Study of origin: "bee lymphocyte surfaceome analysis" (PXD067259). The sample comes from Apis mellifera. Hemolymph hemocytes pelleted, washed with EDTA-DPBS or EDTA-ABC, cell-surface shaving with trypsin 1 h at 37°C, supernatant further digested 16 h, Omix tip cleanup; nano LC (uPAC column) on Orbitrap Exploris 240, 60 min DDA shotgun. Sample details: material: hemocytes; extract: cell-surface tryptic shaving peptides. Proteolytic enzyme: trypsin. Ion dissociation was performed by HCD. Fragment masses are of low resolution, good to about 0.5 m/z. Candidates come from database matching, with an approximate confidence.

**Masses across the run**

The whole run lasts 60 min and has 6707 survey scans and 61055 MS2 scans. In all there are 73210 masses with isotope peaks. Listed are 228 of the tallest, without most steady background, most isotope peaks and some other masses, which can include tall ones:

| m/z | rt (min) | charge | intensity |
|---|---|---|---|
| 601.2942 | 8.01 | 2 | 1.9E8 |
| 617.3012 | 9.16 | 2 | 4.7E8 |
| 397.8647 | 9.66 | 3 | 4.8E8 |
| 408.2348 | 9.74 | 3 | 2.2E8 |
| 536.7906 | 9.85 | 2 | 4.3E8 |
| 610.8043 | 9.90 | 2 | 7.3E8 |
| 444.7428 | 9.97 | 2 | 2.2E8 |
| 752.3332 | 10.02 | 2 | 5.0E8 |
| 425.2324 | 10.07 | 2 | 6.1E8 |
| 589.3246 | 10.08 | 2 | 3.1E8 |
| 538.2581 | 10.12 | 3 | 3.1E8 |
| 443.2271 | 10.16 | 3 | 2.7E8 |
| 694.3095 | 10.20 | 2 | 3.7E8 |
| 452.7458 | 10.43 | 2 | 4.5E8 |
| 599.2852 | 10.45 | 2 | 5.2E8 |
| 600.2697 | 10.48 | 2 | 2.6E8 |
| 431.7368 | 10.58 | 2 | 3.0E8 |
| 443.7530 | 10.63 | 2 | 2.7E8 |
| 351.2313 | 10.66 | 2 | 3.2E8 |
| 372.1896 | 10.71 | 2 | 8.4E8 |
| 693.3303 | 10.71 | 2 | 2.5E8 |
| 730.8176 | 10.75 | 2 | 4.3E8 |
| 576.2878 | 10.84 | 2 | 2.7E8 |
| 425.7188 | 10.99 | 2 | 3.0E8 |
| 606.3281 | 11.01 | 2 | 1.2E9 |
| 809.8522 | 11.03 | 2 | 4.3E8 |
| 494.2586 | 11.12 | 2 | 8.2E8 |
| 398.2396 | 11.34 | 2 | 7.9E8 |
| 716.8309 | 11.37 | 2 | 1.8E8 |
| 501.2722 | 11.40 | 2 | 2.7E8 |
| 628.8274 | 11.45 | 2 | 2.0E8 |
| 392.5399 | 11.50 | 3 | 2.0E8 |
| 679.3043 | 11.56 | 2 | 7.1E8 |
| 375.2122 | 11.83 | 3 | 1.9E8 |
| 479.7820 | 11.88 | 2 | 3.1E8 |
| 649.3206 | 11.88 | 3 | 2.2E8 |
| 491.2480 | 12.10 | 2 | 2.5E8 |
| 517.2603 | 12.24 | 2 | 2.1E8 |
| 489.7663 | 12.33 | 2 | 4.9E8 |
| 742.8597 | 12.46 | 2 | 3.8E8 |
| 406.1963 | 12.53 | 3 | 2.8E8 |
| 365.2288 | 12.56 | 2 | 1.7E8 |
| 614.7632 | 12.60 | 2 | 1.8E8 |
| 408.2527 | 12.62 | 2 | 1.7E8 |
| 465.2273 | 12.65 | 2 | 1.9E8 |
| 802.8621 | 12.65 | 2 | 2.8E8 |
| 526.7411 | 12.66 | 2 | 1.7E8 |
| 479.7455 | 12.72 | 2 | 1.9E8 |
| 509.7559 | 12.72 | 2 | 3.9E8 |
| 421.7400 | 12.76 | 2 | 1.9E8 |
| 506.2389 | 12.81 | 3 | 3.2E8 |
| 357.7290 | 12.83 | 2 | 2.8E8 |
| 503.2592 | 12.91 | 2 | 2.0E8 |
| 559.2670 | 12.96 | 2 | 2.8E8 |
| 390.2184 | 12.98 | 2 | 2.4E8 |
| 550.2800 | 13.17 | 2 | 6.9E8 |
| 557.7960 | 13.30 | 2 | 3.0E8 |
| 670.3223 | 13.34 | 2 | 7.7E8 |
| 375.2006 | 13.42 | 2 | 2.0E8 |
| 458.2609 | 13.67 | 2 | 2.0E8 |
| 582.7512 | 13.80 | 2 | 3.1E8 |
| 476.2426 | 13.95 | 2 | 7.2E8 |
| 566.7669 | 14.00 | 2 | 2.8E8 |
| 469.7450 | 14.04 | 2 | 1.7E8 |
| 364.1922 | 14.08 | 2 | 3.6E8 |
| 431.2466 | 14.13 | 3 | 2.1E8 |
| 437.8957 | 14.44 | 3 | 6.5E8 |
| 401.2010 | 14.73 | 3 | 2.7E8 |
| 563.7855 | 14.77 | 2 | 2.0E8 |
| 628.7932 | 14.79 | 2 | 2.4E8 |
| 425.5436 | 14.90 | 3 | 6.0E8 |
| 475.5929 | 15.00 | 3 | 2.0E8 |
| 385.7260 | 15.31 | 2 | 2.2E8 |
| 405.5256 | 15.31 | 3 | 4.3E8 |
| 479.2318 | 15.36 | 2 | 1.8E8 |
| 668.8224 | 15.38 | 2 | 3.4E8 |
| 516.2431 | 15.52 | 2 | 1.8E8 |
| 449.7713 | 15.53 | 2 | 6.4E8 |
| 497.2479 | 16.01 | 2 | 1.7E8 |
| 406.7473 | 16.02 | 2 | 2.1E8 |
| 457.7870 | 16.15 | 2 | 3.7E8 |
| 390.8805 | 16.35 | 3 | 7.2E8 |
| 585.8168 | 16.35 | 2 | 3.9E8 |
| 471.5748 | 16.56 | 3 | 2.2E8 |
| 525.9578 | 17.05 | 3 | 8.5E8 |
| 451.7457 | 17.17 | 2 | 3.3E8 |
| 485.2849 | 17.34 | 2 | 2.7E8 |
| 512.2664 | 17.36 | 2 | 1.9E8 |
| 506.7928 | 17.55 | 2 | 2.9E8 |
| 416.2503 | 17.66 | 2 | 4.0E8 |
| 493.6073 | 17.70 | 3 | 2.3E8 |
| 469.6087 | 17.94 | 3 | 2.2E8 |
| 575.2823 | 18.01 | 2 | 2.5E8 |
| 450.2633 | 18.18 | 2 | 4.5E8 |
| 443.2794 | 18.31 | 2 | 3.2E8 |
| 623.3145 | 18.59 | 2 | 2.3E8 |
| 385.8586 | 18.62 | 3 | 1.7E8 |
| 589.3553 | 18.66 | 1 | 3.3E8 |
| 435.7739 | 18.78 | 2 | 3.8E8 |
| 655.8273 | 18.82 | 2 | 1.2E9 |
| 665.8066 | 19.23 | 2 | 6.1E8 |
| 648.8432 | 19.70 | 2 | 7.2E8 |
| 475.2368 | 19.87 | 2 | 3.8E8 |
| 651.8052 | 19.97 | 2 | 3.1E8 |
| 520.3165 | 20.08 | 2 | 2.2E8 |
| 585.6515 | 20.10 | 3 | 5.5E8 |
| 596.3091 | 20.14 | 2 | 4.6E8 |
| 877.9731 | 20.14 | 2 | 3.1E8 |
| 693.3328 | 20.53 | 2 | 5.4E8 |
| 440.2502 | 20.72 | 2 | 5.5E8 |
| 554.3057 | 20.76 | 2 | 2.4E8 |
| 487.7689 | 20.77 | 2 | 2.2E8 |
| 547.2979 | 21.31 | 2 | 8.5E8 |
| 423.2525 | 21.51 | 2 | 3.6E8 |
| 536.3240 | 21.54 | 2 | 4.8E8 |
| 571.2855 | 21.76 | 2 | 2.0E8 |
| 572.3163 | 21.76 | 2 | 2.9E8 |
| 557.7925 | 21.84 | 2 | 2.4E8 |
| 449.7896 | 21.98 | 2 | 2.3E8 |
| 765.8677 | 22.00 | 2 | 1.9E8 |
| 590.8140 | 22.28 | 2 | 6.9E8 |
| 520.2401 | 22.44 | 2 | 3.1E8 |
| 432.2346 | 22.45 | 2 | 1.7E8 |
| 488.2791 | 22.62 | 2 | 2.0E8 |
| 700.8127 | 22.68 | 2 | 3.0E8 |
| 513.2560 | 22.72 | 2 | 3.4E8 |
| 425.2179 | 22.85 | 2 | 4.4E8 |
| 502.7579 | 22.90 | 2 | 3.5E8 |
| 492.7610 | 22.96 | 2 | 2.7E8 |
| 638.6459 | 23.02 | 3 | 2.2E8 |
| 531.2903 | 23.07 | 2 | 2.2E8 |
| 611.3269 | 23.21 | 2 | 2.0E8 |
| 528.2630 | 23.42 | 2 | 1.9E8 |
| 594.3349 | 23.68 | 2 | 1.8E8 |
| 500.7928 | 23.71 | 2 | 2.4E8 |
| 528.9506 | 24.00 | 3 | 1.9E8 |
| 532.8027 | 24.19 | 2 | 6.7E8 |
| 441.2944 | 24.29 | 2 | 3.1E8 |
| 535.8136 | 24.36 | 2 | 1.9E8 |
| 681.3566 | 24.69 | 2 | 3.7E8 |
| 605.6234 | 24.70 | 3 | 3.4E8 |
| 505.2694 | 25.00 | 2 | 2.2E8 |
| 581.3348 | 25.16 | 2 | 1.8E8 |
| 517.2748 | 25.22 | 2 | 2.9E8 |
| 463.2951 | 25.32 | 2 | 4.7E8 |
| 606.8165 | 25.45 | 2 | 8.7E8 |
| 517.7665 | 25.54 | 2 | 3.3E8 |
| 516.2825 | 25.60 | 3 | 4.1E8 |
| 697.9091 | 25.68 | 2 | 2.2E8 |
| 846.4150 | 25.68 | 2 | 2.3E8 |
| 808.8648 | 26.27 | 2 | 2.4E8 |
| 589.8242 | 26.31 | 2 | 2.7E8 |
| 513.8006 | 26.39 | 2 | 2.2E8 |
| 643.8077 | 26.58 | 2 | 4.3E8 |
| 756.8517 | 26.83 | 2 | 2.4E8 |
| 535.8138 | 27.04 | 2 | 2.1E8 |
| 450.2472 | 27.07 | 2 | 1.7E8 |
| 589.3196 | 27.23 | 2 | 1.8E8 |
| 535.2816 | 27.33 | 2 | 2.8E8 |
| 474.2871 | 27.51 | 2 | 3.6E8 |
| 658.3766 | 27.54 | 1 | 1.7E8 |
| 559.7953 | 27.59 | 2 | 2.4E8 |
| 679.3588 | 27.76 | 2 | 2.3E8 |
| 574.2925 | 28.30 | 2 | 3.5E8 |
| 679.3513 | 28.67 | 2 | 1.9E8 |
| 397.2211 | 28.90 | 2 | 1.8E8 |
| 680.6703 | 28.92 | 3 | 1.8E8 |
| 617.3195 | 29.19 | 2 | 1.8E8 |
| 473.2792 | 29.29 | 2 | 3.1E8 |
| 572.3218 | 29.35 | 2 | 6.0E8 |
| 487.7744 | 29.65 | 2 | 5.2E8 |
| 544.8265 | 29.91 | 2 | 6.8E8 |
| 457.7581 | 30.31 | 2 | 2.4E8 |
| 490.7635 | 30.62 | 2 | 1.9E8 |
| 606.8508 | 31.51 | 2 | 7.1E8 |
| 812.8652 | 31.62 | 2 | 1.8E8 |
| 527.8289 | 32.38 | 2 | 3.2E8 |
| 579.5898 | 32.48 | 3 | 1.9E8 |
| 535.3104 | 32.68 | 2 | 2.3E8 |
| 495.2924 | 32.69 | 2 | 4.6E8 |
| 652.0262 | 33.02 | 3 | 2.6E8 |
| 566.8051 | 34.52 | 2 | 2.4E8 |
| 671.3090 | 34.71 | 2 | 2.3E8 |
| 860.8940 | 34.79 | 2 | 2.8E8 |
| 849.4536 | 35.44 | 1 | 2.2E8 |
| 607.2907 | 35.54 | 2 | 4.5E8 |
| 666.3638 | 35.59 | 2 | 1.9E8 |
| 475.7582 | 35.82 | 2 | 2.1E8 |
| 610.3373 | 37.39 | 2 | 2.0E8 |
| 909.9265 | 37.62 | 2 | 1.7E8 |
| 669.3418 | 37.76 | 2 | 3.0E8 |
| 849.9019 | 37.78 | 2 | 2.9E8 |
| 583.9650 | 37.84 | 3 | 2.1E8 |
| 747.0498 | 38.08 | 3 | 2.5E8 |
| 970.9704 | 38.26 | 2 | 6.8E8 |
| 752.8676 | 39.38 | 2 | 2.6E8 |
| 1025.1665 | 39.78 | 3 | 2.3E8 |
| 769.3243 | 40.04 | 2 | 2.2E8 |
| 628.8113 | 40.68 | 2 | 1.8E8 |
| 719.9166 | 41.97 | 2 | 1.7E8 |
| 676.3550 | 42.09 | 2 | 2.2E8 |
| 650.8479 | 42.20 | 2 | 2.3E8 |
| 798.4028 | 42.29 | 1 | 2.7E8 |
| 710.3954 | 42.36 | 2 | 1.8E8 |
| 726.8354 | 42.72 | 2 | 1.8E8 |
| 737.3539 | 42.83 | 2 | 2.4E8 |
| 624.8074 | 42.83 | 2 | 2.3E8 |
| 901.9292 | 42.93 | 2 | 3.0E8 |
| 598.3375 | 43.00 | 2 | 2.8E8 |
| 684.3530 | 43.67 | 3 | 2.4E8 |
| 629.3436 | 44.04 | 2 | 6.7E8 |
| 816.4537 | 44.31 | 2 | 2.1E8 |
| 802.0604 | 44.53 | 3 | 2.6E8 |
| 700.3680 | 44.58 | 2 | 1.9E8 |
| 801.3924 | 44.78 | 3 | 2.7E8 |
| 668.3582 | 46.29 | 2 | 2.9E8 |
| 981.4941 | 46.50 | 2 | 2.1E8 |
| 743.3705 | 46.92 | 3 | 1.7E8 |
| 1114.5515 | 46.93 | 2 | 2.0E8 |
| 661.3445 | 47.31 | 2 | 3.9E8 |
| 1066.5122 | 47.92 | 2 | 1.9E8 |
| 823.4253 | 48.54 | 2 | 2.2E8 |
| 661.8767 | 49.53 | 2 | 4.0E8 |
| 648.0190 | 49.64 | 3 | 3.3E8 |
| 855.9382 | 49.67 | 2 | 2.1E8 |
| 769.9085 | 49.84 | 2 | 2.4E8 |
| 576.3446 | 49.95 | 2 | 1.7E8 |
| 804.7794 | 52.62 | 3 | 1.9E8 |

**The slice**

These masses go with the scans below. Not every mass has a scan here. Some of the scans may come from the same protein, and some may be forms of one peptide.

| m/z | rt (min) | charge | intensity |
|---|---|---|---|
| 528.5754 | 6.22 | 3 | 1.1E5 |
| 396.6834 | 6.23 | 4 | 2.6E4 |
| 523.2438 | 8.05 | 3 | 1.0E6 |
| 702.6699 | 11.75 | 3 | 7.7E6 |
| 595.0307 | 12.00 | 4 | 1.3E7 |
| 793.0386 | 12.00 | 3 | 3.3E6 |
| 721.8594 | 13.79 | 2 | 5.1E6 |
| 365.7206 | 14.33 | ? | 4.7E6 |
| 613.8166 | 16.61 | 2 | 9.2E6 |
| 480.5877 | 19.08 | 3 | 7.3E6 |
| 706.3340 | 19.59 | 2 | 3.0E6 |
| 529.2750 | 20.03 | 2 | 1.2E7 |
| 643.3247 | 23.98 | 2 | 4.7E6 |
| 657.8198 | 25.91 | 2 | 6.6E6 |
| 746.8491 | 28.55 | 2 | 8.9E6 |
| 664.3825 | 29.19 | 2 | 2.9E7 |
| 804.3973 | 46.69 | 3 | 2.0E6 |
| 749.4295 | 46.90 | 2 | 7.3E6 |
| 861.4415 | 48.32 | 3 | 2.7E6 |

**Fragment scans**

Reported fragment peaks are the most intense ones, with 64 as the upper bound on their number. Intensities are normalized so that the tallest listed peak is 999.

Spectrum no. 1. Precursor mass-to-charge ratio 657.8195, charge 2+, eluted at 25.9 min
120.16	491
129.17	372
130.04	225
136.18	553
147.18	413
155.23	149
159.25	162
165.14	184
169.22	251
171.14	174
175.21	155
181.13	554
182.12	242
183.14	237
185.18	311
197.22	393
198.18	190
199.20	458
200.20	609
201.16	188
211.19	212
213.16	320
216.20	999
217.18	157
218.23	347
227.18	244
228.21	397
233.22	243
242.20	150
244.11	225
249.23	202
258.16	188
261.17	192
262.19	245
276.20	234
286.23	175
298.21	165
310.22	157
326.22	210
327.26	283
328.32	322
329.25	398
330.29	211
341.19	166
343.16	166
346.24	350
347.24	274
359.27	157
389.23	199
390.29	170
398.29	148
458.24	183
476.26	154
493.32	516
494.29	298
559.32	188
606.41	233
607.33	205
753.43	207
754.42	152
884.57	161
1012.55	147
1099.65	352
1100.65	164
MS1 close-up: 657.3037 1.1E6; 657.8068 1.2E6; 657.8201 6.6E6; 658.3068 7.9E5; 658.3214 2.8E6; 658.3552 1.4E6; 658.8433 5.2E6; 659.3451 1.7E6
Labelled peaks:
147.18: y1+ +K
218.23: y2+ +A
346.24: y3+ +Q
493.32: y4+ +F
606.41: y5+ +L
753.43: y6+ +F
1012.55: y9+ +GSD
1099.65: y10+ +S
216.20: b2+ +SQ
129.17: y1-H2O+
200.20: y2-H2O+
328.32: y3-H2O+
329.25: y3-NH3+
199.20: b2-NH3+
286.23: b3-NH3+
343.16: b4-NH3+
120.16: imm. F
1100.65: y10+ iso1
Plausible peptides:
1) SQSGSDFLFQAK [0.99]

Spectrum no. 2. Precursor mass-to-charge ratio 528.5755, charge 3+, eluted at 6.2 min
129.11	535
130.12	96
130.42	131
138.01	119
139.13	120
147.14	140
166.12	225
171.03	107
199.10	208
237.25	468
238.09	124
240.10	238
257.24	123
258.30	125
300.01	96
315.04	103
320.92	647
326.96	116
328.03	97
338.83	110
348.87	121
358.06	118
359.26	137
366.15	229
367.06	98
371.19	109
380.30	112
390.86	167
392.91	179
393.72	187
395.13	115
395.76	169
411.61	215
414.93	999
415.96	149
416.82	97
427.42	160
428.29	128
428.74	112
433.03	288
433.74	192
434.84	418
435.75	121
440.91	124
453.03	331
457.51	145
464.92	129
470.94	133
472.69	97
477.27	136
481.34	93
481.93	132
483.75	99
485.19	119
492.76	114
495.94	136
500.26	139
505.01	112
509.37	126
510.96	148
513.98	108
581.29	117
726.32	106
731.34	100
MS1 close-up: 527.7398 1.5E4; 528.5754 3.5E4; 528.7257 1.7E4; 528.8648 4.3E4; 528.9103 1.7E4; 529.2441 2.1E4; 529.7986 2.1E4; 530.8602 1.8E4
Labelled peaks:
147.14: y1+ +K
453.03: y7++
237.25: b2+ +VH
366.15: b3+ +E
581.29: b5+ +QS
129.11: y1-H2O+
Plausible peptides:
1) VHEQSVM[+15.9949]DHTEQK [0.99]

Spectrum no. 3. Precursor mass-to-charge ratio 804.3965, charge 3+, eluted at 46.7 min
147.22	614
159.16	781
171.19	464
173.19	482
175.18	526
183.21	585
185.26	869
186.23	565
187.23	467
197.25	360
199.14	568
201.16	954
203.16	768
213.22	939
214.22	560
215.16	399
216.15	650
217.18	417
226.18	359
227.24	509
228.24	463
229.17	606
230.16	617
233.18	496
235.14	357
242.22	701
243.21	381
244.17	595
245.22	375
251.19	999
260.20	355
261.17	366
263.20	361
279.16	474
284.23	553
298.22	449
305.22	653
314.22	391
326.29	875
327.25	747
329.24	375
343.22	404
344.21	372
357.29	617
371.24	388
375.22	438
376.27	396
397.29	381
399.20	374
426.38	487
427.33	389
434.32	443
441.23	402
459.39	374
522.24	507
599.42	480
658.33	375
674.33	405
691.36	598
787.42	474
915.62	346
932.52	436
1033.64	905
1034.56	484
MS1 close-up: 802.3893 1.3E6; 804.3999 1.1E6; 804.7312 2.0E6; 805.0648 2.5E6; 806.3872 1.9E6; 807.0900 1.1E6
Labelled peaks:
147.22: y1+ +K
305.22: y3+ +SA
434.32: y4+ +E
691.36: y6+ +QE
932.52: y8+ +QI
1033.64: y9+ +T
674.33: y12++ +SQV
279.16: b2+ +FM
522.24: b4+ +QD
251.19: a2+
1034.56: y9+ iso1
Plausible peptides:
1) FMQDLSTLQSQVTQIQEESAK [0.90]

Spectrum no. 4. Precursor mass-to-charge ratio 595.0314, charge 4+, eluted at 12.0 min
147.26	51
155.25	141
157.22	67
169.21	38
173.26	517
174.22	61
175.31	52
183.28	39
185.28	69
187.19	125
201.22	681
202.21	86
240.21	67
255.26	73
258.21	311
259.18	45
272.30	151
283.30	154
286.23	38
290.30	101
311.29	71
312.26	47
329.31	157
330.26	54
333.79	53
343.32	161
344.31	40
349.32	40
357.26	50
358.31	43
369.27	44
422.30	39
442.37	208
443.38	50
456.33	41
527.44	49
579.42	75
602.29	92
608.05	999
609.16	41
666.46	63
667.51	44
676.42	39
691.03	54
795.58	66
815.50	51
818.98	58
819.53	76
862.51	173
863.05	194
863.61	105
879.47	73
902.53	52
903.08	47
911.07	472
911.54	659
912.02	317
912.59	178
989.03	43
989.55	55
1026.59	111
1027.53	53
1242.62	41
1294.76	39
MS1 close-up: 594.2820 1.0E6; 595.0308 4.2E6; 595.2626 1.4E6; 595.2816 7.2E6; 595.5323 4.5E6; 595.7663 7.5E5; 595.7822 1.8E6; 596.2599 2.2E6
Labelled peaks:
272.30: y2+ +PR
343.32: y3+ +A
442.37: y4+ +V
579.42: y5+ +H
290.30: y5++
666.46: y6+ +S
333.79: y6++
795.58: y7+ +E
1294.76: y12+
818.98: y15++ +GER
862.51: y16++ +S
911.07: y17++ +P
608.05: y17+++
989.03: y19++ +GV
201.22: b2+ +AE
157.22: y1-H2O+
255.26: y2-NH3+
173.26: a2+
443.38: y4+ iso1
Plausible peptides:
1) AEAEGVPSGERPTGEDESHVAPR [0.99]

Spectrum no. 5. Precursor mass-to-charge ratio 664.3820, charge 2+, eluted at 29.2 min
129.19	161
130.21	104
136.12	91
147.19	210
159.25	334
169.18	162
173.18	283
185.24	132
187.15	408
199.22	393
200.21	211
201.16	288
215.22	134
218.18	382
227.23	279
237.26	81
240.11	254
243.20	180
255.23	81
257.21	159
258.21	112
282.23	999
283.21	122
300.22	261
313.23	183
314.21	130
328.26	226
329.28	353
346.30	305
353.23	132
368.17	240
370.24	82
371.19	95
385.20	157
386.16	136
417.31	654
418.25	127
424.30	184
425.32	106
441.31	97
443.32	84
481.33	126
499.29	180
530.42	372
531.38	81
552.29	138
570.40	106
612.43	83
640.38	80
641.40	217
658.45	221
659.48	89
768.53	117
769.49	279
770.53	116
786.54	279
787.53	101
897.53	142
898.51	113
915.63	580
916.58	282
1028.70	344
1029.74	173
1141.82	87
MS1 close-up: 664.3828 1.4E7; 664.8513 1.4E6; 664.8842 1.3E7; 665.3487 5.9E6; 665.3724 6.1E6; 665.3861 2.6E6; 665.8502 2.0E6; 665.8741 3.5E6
Labelled peaks:
147.19: y1+ +K
218.18: y2+ +A
346.30: y3+ +Q
417.31: y4+ +A
530.42: y5+ +L
658.45: y6+ +Q
786.54: y7+ +Q
915.63: y8+ +E
1028.70: y9+ +L
1141.82: y10+ +L
187.15: b2+ +VS
300.22: b3+ +L
129.19: y1-H2O+
201.16: y2-NH3+
328.26: y3-H2O+
329.28: y3-NH3+
640.38: y6-H2O+
641.40: y6-NH3+
769.49: y7-NH3+
897.53: y8-H2O+
169.18: b2-H2O+
282.23: b3-H2O+
159.25: a2+
418.25: y4+ iso1
531.38: y5+ iso1
659.48: y6+ iso1
770.53: y7-NH3+ iso1
787.53: y7+ iso1
916.58: y8+ iso1
1029.74: y9+ iso1
Plausible peptides:
1) VSLLEQQLAQAK [0.99]

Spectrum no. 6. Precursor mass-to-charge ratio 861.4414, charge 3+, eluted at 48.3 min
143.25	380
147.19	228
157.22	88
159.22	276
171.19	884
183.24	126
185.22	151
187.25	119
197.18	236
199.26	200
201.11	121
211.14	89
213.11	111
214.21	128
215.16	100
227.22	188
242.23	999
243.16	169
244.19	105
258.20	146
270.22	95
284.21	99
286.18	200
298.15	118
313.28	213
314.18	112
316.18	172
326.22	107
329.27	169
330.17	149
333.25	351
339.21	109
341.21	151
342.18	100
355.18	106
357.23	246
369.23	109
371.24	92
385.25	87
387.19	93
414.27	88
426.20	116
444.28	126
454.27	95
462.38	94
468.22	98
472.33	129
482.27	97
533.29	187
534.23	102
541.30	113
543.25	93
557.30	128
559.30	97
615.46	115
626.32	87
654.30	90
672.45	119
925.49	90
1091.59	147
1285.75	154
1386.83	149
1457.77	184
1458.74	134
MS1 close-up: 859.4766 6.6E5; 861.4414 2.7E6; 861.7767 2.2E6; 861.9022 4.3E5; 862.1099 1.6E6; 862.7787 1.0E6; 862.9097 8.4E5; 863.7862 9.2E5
Labelled peaks:
147.19: y1+ +K
333.25: y2+ +W
462.38: y3+ +E
533.29: y4+ +A
1091.59: y10+
1285.75: y12+ +GH
1386.83: y13+ +T
1457.77: y14+ +A
171.19: b2+ +VA
242.23: b3+ +A
341.21: b4+ +V
626.32: b7+ +N[+0.9840]GI
444.28: y3-H2O+
143.25: a2+
214.21: a3+
313.28: a4+
159.22: imm. W
1458.74: y14+ iso1
Plausible peptides:
1) VAAVN[+0.9840]GIADSLIATGHSDAATIAEWK [0.80]

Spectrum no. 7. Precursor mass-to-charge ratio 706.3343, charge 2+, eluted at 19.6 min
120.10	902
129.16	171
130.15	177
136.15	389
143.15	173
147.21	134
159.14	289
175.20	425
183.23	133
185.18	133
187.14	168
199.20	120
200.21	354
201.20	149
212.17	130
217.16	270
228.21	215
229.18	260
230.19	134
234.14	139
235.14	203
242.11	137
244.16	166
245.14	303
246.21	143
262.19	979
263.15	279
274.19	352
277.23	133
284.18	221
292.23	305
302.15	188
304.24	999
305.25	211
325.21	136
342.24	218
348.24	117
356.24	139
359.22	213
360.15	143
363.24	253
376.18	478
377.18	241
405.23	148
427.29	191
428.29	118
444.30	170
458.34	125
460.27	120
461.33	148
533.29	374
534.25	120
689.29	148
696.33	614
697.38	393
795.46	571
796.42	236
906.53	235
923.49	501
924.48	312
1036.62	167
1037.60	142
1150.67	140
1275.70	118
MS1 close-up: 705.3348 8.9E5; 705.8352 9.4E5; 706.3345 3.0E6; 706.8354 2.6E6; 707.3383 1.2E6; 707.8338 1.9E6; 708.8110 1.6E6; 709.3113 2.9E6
Labelled peaks:
175.20: y1+ +R
304.24: y2+ +E
533.29: y5+ +GGD
696.33: y6+ +Y
795.46: y7+ +V
923.49: y8+ +Q
1036.62: y9+ +L
1150.67: y10+ +N
262.19: b2+ +FN
376.18: b3+ +N
458.34: y4-H2O+
244.16: b2-H2O+
245.14: b2-NH3+
359.22: b3-NH3+
234.14: a2+
348.24: a3+
461.33: a4+
136.15: imm. Y
534.25: y5+ iso1
796.42: y7+ iso1
924.48: y8+ iso1
Plausible peptides:
1) FNNLQVYGGDER [0.99]

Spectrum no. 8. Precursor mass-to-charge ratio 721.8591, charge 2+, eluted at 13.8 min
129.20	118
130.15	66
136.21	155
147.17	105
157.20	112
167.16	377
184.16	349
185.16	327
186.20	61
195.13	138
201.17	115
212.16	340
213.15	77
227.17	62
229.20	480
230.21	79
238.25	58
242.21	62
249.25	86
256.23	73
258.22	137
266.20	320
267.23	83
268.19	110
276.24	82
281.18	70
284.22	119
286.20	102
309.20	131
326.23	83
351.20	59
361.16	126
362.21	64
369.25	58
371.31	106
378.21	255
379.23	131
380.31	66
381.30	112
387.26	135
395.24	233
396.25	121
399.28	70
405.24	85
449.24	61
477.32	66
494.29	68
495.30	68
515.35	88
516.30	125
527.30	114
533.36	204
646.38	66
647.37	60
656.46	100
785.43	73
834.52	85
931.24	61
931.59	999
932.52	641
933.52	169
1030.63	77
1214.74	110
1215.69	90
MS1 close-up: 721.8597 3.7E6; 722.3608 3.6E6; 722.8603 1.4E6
Labelled peaks:
147.17: y1+ +K
276.24: y2+ +E
405.24: y3+ +E
533.36: y4+ +Q
646.38: y5+ +I
834.52: y7+ +ST
931.59: y8+ +P
1030.63: y9+ +V
1214.74: y11+ +PS
229.20: b2+ +NN
326.23: b3+ +P
129.20: y1-H2O+
258.22: y2-H2O+
387.26: y3-H2O+
515.35: y4-H2O+
212.16: b2-NH3+
309.20: b3-NH3+
395.24: b4-H2O+
494.29: b5-H2O+
495.30: b5-NH3+
201.17: a2+
932.52: y8+ iso1
1215.69: y11+ iso1
Plausible peptides:
1) NNPSVPSTIQEEK [0.99]

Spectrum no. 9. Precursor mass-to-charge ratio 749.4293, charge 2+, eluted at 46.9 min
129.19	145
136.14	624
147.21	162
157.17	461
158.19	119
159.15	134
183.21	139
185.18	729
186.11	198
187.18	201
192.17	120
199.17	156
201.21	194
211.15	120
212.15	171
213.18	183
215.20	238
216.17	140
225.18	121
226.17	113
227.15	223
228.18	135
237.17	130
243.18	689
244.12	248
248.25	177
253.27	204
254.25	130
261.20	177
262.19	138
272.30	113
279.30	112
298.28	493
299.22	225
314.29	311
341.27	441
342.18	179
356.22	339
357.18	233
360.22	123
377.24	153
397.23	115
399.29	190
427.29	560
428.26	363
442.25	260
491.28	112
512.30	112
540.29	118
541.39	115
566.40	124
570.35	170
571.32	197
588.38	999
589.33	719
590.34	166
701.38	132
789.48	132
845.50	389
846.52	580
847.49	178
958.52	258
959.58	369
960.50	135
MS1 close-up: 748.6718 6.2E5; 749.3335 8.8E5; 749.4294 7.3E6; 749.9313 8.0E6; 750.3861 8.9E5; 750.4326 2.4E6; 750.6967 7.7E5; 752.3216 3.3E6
Labelled peaks:
147.21: y1+ +K
248.25: y2+ +T
377.24: y3+ +E
491.28: y4+ +N
588.38: y5+ +P
701.38: y6+ +L
845.50: y8+ +GS
958.52: y9+ +L
185.18: b2+ +AL
298.28: b3+ +I
427.29: b4+ +E
540.29: b5+ +I
129.19: y1-H2O+
360.22: y3-NH3+
570.35: y5-H2O+
571.32: y5-NH3+
157.17: a2+
399.29: a4+
512.30: a5+
Plausible peptides:
1) ALIEILGSLPNETK [0.99]

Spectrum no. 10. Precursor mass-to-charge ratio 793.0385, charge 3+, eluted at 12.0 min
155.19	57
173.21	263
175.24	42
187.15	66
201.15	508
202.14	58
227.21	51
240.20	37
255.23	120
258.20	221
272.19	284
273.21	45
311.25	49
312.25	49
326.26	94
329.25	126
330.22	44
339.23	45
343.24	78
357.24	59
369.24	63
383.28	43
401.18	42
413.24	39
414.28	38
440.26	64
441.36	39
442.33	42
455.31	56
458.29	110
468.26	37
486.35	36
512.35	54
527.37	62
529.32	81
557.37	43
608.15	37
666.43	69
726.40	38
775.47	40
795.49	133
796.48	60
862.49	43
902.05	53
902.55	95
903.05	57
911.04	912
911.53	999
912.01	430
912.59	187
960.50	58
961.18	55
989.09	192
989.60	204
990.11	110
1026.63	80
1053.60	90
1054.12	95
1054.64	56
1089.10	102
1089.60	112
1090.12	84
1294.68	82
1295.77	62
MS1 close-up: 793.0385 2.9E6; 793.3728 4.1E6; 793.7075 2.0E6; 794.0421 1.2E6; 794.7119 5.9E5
The same neutral mass as scan 4, at another charge and at about the same time. The peaks in common include scan 4's y3+, y4+, y6+, y7+, y12+, y16++, y17++ and y19++.
Labelled peaks:
175.24: y1+ +R
343.24: y3+ +AP
442.33: y4+ +V
666.43: y6+ +SH
795.49: y7+ +E
1294.68: y12+
862.49: y16++
911.04: y17++ +P
960.50: y18++ +V
989.09: y19++ +G
1089.10: y21++ +AE
201.15: b2+ +AE
401.18: b4+ +AE
458.29: b5+ +G
557.37: b6+ +V
255.23: y2-NH3+
326.26: y3-NH3+
902.05: y17-H2O++
383.28: b4-H2O+
440.26: b5-H2O+
173.21: a2+
529.32: a6+
272.19: y2+ or b3+
1053.60: y20++ or b21++
796.48: y7+ iso1
1295.77: y12+ iso1
Plausible peptides:
1) AEAEGVPSGERPTGEDESHVAPR [0.99]

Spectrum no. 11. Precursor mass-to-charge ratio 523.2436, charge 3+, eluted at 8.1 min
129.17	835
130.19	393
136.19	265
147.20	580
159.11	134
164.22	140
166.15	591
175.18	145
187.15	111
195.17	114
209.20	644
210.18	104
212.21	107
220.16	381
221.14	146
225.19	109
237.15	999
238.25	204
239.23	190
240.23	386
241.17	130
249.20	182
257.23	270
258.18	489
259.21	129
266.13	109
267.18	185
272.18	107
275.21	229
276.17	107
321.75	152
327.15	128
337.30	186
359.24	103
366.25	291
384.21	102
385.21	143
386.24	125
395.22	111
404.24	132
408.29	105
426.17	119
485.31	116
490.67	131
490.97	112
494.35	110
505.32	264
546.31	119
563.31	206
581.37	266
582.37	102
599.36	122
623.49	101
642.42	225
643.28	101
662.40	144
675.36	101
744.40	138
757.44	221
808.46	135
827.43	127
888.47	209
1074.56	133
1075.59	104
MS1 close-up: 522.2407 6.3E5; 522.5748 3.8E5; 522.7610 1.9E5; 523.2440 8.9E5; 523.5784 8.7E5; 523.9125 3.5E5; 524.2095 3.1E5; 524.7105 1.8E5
Compared with scan 2, this peptide measures about 16.00 Da lighter. The peaks in common include scan 2's b2+, b3+, b5+ and y1+.
Labelled peaks:
147.20: y1+ +K
275.21: y2+ +Q
404.24: y3+ +E
505.32: y4+ +T
642.42: y5+ +H
321.75: y5++
757.44: y6+ +D
888.47: y7+ +M
1074.56: y9+ +SV
359.24: y9+++
237.15: b2+ +VH
366.25: b3+ +E
581.37: b5+ +QS
129.17: y1-H2O+
257.23: y2-H2O+
258.18: y2-NH3+
563.31: b5-H2O+
662.40: b6-H2O+
209.20: a2+
494.35: b4+ or y8++
582.37: b5+ iso1
643.28: y5+ iso1
1075.59: y9+ iso1
Plausible peptides:
1) VHEQSVMDHTEQK [0.99]

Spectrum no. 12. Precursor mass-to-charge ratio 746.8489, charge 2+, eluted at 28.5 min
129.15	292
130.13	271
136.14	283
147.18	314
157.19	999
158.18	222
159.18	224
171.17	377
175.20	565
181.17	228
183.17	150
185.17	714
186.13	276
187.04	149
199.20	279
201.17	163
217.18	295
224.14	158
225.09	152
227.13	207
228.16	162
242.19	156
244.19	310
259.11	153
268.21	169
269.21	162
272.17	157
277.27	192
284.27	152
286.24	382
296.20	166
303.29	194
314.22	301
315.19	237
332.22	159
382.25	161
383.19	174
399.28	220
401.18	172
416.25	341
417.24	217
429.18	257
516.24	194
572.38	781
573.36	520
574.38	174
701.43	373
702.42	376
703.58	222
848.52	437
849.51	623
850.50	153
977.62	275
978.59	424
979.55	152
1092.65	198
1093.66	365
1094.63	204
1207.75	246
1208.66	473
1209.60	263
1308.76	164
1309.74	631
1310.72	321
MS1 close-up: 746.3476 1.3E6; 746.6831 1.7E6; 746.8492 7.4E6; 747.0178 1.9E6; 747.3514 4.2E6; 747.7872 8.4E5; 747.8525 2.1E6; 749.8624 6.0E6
Labelled peaks:
175.20: y1+ +R
303.29: y2+ +Q
416.25: y3+ +L
572.38: y5+ +GV
701.43: y6+ +E
848.52: y7+ +F
977.62: y8+ +E
1092.65: y9+ +D
1207.75: y10+ +D
1308.76: y11+ +T
185.17: b2+ +SP
286.24: b3+ +T
401.18: b4+ +D
516.24: b5+ +D
399.28: y3-NH3+
268.21: b3-H2O+
383.19: b4-H2O+
157.19: a2+
Plausible peptides:
1) SPTDDEFEGVLQR [0.99]

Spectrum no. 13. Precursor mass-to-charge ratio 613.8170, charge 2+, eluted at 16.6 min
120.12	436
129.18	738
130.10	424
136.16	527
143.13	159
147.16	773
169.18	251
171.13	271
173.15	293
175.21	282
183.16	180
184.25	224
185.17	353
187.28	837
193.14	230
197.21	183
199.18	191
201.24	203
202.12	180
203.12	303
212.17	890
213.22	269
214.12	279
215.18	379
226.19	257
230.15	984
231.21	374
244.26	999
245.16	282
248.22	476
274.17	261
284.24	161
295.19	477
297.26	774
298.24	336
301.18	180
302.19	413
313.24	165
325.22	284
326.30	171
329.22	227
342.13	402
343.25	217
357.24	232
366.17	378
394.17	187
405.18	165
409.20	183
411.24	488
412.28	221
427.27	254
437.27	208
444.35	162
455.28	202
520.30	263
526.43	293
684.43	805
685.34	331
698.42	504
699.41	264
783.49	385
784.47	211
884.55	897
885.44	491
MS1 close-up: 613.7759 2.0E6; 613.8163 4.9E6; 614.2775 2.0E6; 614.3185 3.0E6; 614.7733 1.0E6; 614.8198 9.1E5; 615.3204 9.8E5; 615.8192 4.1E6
Labelled peaks:
147.16: y1+ +K
248.22: y2+ +T
411.24: y3+ +Y
526.43: y4+ +D
684.43: y6+ +AS
783.49: y7+ +V
884.55: y8+ +T
129.18: b2+ +GA
230.15: b3+ +T
343.25: b4+ +I
444.35: b5+ +T
212.17: b3-H2O+
325.22: b4-H2O+
136.16: imm. Y
685.34: y6+ iso1
784.47: y7+ iso1
885.44: y8+ iso1
Plausible peptides:
1) GATITVASDYTK [0.99]

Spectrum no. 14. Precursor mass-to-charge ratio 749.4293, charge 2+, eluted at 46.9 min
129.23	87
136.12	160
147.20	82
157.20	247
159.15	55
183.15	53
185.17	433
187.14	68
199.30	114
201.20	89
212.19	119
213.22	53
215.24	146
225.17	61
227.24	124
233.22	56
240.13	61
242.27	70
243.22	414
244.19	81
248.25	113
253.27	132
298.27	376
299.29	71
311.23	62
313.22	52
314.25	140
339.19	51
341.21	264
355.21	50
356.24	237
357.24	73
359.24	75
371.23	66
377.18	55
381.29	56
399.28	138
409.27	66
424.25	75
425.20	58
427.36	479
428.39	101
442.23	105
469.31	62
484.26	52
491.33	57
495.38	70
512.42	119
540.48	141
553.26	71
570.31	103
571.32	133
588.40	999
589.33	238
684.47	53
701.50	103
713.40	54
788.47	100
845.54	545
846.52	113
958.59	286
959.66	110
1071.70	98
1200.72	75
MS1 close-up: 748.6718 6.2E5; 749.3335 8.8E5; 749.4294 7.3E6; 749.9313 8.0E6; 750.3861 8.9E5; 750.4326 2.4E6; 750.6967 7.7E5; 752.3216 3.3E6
The same precursor as scan 9 and at about the same time. The peaks in common include that scan's y1+, y2+, y3+, y4+, y5+, y6+, y8+ and y9+.
Labelled peaks:
147.20: y1+ +K
248.25: y2+ +T
377.18: y3+ +E
491.33: y4+ +N
588.40: y5+ +P
701.50: y6+ +L
788.47: y7+ +S
845.54: y8+ +G
958.59: y9+ +L
1071.70: y10+ +I
1200.72: y11+ +E
185.17: b2+ +AL
298.27: b3+ +I
427.36: b4+ +E
540.48: b5+ +I
129.23: y1-H2O+
359.24: y3-H2O+
570.31: y5-H2O+
571.32: y5-NH3+
684.47: y6-NH3+
409.27: b4-H2O+
157.20: a2+
399.28: a4+
512.42: a5+
428.39: b4+ iso1
589.33: y5+ iso1
846.52: y8+ iso1
959.66: y9+ iso1
Plausible peptides:
1) ALIEILGSLPNETK [0.99]

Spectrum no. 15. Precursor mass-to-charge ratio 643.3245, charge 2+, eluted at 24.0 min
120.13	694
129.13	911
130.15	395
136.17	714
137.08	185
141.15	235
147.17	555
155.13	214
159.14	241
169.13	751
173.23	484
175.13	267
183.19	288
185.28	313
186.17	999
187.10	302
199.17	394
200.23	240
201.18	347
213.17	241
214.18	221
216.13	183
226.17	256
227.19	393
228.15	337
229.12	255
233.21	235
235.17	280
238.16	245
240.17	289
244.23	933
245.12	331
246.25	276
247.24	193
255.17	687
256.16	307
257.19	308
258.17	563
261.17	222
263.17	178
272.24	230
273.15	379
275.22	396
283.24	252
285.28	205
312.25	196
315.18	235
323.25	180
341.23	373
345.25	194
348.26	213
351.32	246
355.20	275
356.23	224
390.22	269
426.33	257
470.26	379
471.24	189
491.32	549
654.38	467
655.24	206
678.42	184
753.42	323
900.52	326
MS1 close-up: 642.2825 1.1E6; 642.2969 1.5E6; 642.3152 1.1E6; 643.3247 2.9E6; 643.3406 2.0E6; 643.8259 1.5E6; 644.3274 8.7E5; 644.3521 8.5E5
Labelled peaks:
147.17: y1+ +K
275.22: y2+ +Q
390.22: y3+ +D
491.32: y4+ +T
654.38: y5+ +Y
753.42: y6+ +V
900.52: y7+ +F
186.17: b2+ +GQ
273.15: b3+ +S
129.13: y1-H2O+
257.19: y2-H2O+
169.13: b2-NH3+
255.17: b3-H2O+
120.13: imm. F
136.17: imm. Y
655.24: y5+ iso1
Plausible peptides:
1) GQSLFVYTDQK [0.99]

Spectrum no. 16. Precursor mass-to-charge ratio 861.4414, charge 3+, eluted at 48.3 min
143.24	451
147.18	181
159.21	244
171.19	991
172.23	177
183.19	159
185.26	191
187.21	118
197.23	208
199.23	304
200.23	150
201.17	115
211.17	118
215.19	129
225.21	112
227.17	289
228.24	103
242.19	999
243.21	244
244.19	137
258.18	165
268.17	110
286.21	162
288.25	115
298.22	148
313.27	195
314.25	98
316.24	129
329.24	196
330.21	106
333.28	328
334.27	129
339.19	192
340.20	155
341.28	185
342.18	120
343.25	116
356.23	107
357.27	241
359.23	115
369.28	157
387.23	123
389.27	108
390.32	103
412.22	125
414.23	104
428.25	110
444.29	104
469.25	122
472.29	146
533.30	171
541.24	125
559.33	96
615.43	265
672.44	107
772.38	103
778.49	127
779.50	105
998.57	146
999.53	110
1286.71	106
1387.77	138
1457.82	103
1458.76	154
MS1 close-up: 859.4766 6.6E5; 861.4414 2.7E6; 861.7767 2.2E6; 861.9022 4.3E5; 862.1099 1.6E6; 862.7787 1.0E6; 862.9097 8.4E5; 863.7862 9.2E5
Labelled peaks:
147.18: y1+ +K
333.28: y2+ +W
533.30: y4+ +AE
1457.82: y14+
171.19: b2+ +VA
242.19: b3+ +A
341.28: b4+ +V
316.24: y2-NH3+
444.29: y3-H2O+
143.24: a2+
313.27: a4+
159.21: imm. W
Plausible peptides:
1) VAAVN[+0.9840]GIADSLIATGHSDAATIAEWK [0.70]

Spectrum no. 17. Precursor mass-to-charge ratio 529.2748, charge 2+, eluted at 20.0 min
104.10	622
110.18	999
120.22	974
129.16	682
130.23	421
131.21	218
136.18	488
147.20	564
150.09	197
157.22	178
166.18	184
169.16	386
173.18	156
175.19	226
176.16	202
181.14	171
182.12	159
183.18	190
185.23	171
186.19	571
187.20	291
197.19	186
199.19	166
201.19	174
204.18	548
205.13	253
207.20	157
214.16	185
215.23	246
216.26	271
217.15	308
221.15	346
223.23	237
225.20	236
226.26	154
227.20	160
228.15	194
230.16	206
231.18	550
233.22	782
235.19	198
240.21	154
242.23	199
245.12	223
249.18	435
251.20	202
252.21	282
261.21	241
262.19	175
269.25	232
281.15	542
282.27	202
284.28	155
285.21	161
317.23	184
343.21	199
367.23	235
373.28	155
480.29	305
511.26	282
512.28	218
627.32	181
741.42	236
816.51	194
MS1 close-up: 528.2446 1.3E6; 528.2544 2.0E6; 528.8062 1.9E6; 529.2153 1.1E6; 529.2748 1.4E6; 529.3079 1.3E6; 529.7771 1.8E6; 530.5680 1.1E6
Labelled peaks:
147.20: y1+ +K
204.18: y2+ +G
317.23: y3+ +I
216.26: y4++ +N
252.21: b2+ +HN
367.23: b3+ +D
480.29: b4+ +I
627.32: b5+ +F
741.42: b6+ +N
129.16: y1-H2O+
186.19: y2-H2O+
235.19: b2-NH3+
120.22: imm. F
Plausible peptides:
1) HNDIFNIGK [0.99]

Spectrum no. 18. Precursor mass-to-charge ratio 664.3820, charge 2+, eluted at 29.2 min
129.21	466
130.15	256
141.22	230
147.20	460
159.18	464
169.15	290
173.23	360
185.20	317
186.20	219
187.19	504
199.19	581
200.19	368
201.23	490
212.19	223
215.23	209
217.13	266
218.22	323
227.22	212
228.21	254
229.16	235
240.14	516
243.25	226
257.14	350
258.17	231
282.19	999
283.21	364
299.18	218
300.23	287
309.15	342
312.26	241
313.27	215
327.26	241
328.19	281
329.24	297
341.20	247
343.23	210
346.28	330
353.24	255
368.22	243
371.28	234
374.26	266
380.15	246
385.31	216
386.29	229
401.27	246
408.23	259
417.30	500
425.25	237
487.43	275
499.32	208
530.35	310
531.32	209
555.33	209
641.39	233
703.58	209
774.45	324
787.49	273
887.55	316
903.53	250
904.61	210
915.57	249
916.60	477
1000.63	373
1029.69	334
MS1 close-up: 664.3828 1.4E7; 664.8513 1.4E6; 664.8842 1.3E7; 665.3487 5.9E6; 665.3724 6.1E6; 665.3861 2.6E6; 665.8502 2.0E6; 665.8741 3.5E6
Same precursor as scan 5 and at about the same time. Shared peaks include scan 5's b2+, b3+, y1+, y2+, y3+, y4+, y5+ and y8+.
Labelled peaks:
147.20: y1+ +K
218.22: y2+ +A
346.28: y3+ +Q
417.30: y4+ +A
530.35: y5+ +L
915.57: y8+ +EQQ
187.19: b2+ +VS
300.23: b3+ +L
129.21: y1-H2O+
328.19: y3-H2O+
329.24: y3-NH3+
641.39: y6-NH3+
169.15: b2-H2O+
282.19: b3-H2O+
159.18: a2+
385.31: a4+
Plausible peptides:
1) VSLLEQQLAQAK [0.99]

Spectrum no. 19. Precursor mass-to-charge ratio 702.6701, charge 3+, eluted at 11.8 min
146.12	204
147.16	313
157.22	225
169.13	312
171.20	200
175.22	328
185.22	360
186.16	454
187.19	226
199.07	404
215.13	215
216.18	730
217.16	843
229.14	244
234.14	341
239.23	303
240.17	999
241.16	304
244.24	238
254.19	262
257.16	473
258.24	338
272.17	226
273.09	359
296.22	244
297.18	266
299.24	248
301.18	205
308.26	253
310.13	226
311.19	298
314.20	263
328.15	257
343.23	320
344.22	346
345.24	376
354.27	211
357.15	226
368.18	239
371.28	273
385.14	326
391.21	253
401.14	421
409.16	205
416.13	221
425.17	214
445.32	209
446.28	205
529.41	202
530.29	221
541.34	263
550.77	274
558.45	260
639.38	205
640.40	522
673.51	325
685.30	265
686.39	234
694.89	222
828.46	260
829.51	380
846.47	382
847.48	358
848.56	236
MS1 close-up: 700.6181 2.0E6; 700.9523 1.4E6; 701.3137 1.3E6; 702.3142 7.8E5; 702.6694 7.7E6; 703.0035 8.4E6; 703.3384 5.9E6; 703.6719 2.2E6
Labelled peaks: none
Plausible peptides: not identified

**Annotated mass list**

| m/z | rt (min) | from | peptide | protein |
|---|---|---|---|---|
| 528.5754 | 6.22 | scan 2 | VHEQSVM[+15.9949]DHTEQK | hydroxyacylglutathione hydrolase (A0A7M7IIU4) |
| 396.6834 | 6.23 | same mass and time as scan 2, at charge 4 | VHEQSVM[+15.9949]DHTEQK | hydroxyacylglutathione hydrolase (A0A7M7IIU4) |
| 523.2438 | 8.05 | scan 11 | VHEQSVMDHTEQK | hydroxyacylglutathione hydrolase (A0A7M7IIU4) |
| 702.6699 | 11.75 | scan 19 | not assigned | - |
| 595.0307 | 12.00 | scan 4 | AEAEGVPSGERPTGEDESHVAPR | Spectrin beta chain (A0A7M7GUT9) |
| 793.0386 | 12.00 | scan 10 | AEAEGVPSGERPTGEDESHVAPR | Spectrin beta chain (A0A7M7GUT9) |
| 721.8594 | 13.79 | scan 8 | NNPSVPSTIQEEK | hydroxyacylglutathione hydrolase (A0A7M7IIU4) |
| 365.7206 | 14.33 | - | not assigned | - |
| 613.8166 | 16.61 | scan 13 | GATITVASDYTK | Spectrin beta chain (A0A7M7GUT9) |
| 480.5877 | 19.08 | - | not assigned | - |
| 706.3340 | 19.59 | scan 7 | FNNLQVYGGDER | hydroxyacylglutathione hydrolase (A0A7M7IIU4) |
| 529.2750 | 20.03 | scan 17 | HNDIFNIGK | hydroxyacylglutathione hydrolase (A0A7M7IIU4) |
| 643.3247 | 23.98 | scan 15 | GQSLFVYTDQK | Spectrin beta chain (A0A7M7GUT9) |
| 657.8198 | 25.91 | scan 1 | SQSGSDFLFQAK | Spectrin beta chain (A0A7M7GUT9) |
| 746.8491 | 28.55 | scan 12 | SPTDDEFEGVLQR | Spectrin beta chain (A0A7M7GUT9) |
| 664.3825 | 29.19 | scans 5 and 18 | VSLLEQQLAQAK | Uncharacterized protein LOC408583 isoform X2 (A0A7M7MWQ5) |
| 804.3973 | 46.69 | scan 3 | FMQDLSTLQSQVTQIQEESAK | Spectrin beta chain (A0A7M7GUT9) |
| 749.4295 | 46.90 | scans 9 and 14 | ALIEILGSLPNETK | hydroxyacylglutathione hydrolase (A0A7M7IIU4) |
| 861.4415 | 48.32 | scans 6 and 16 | VAAVN[+0.9840]GIADSLIATGHSDAATIAEWK (uncertain) | Spectrin beta chain (A0A7M7GUT9), if the peptide is right |

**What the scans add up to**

- Scans 1, 3, 4, 10, 12, 13 and 15: 6 peptides of Spectrin beta chain (LOC411744, A0A7M7GUT9). These scans cover residues 1848-1868, 2129-2151, 2254-2266, 2291-2301, 2321-2332 and 2341-2352 of its 2401 residues. Scans 6 and 16 may belong here too.
- Scans 2, 7, 8, 9, 11, 14 and 17: 5 peptides of hydroxyacylglutathione hydrolase (LOC552568, A0A7M7IIU4). These scans cover residues 377-388, 398-406, 460-473, 512-524 and 532-544 of its 562 residues.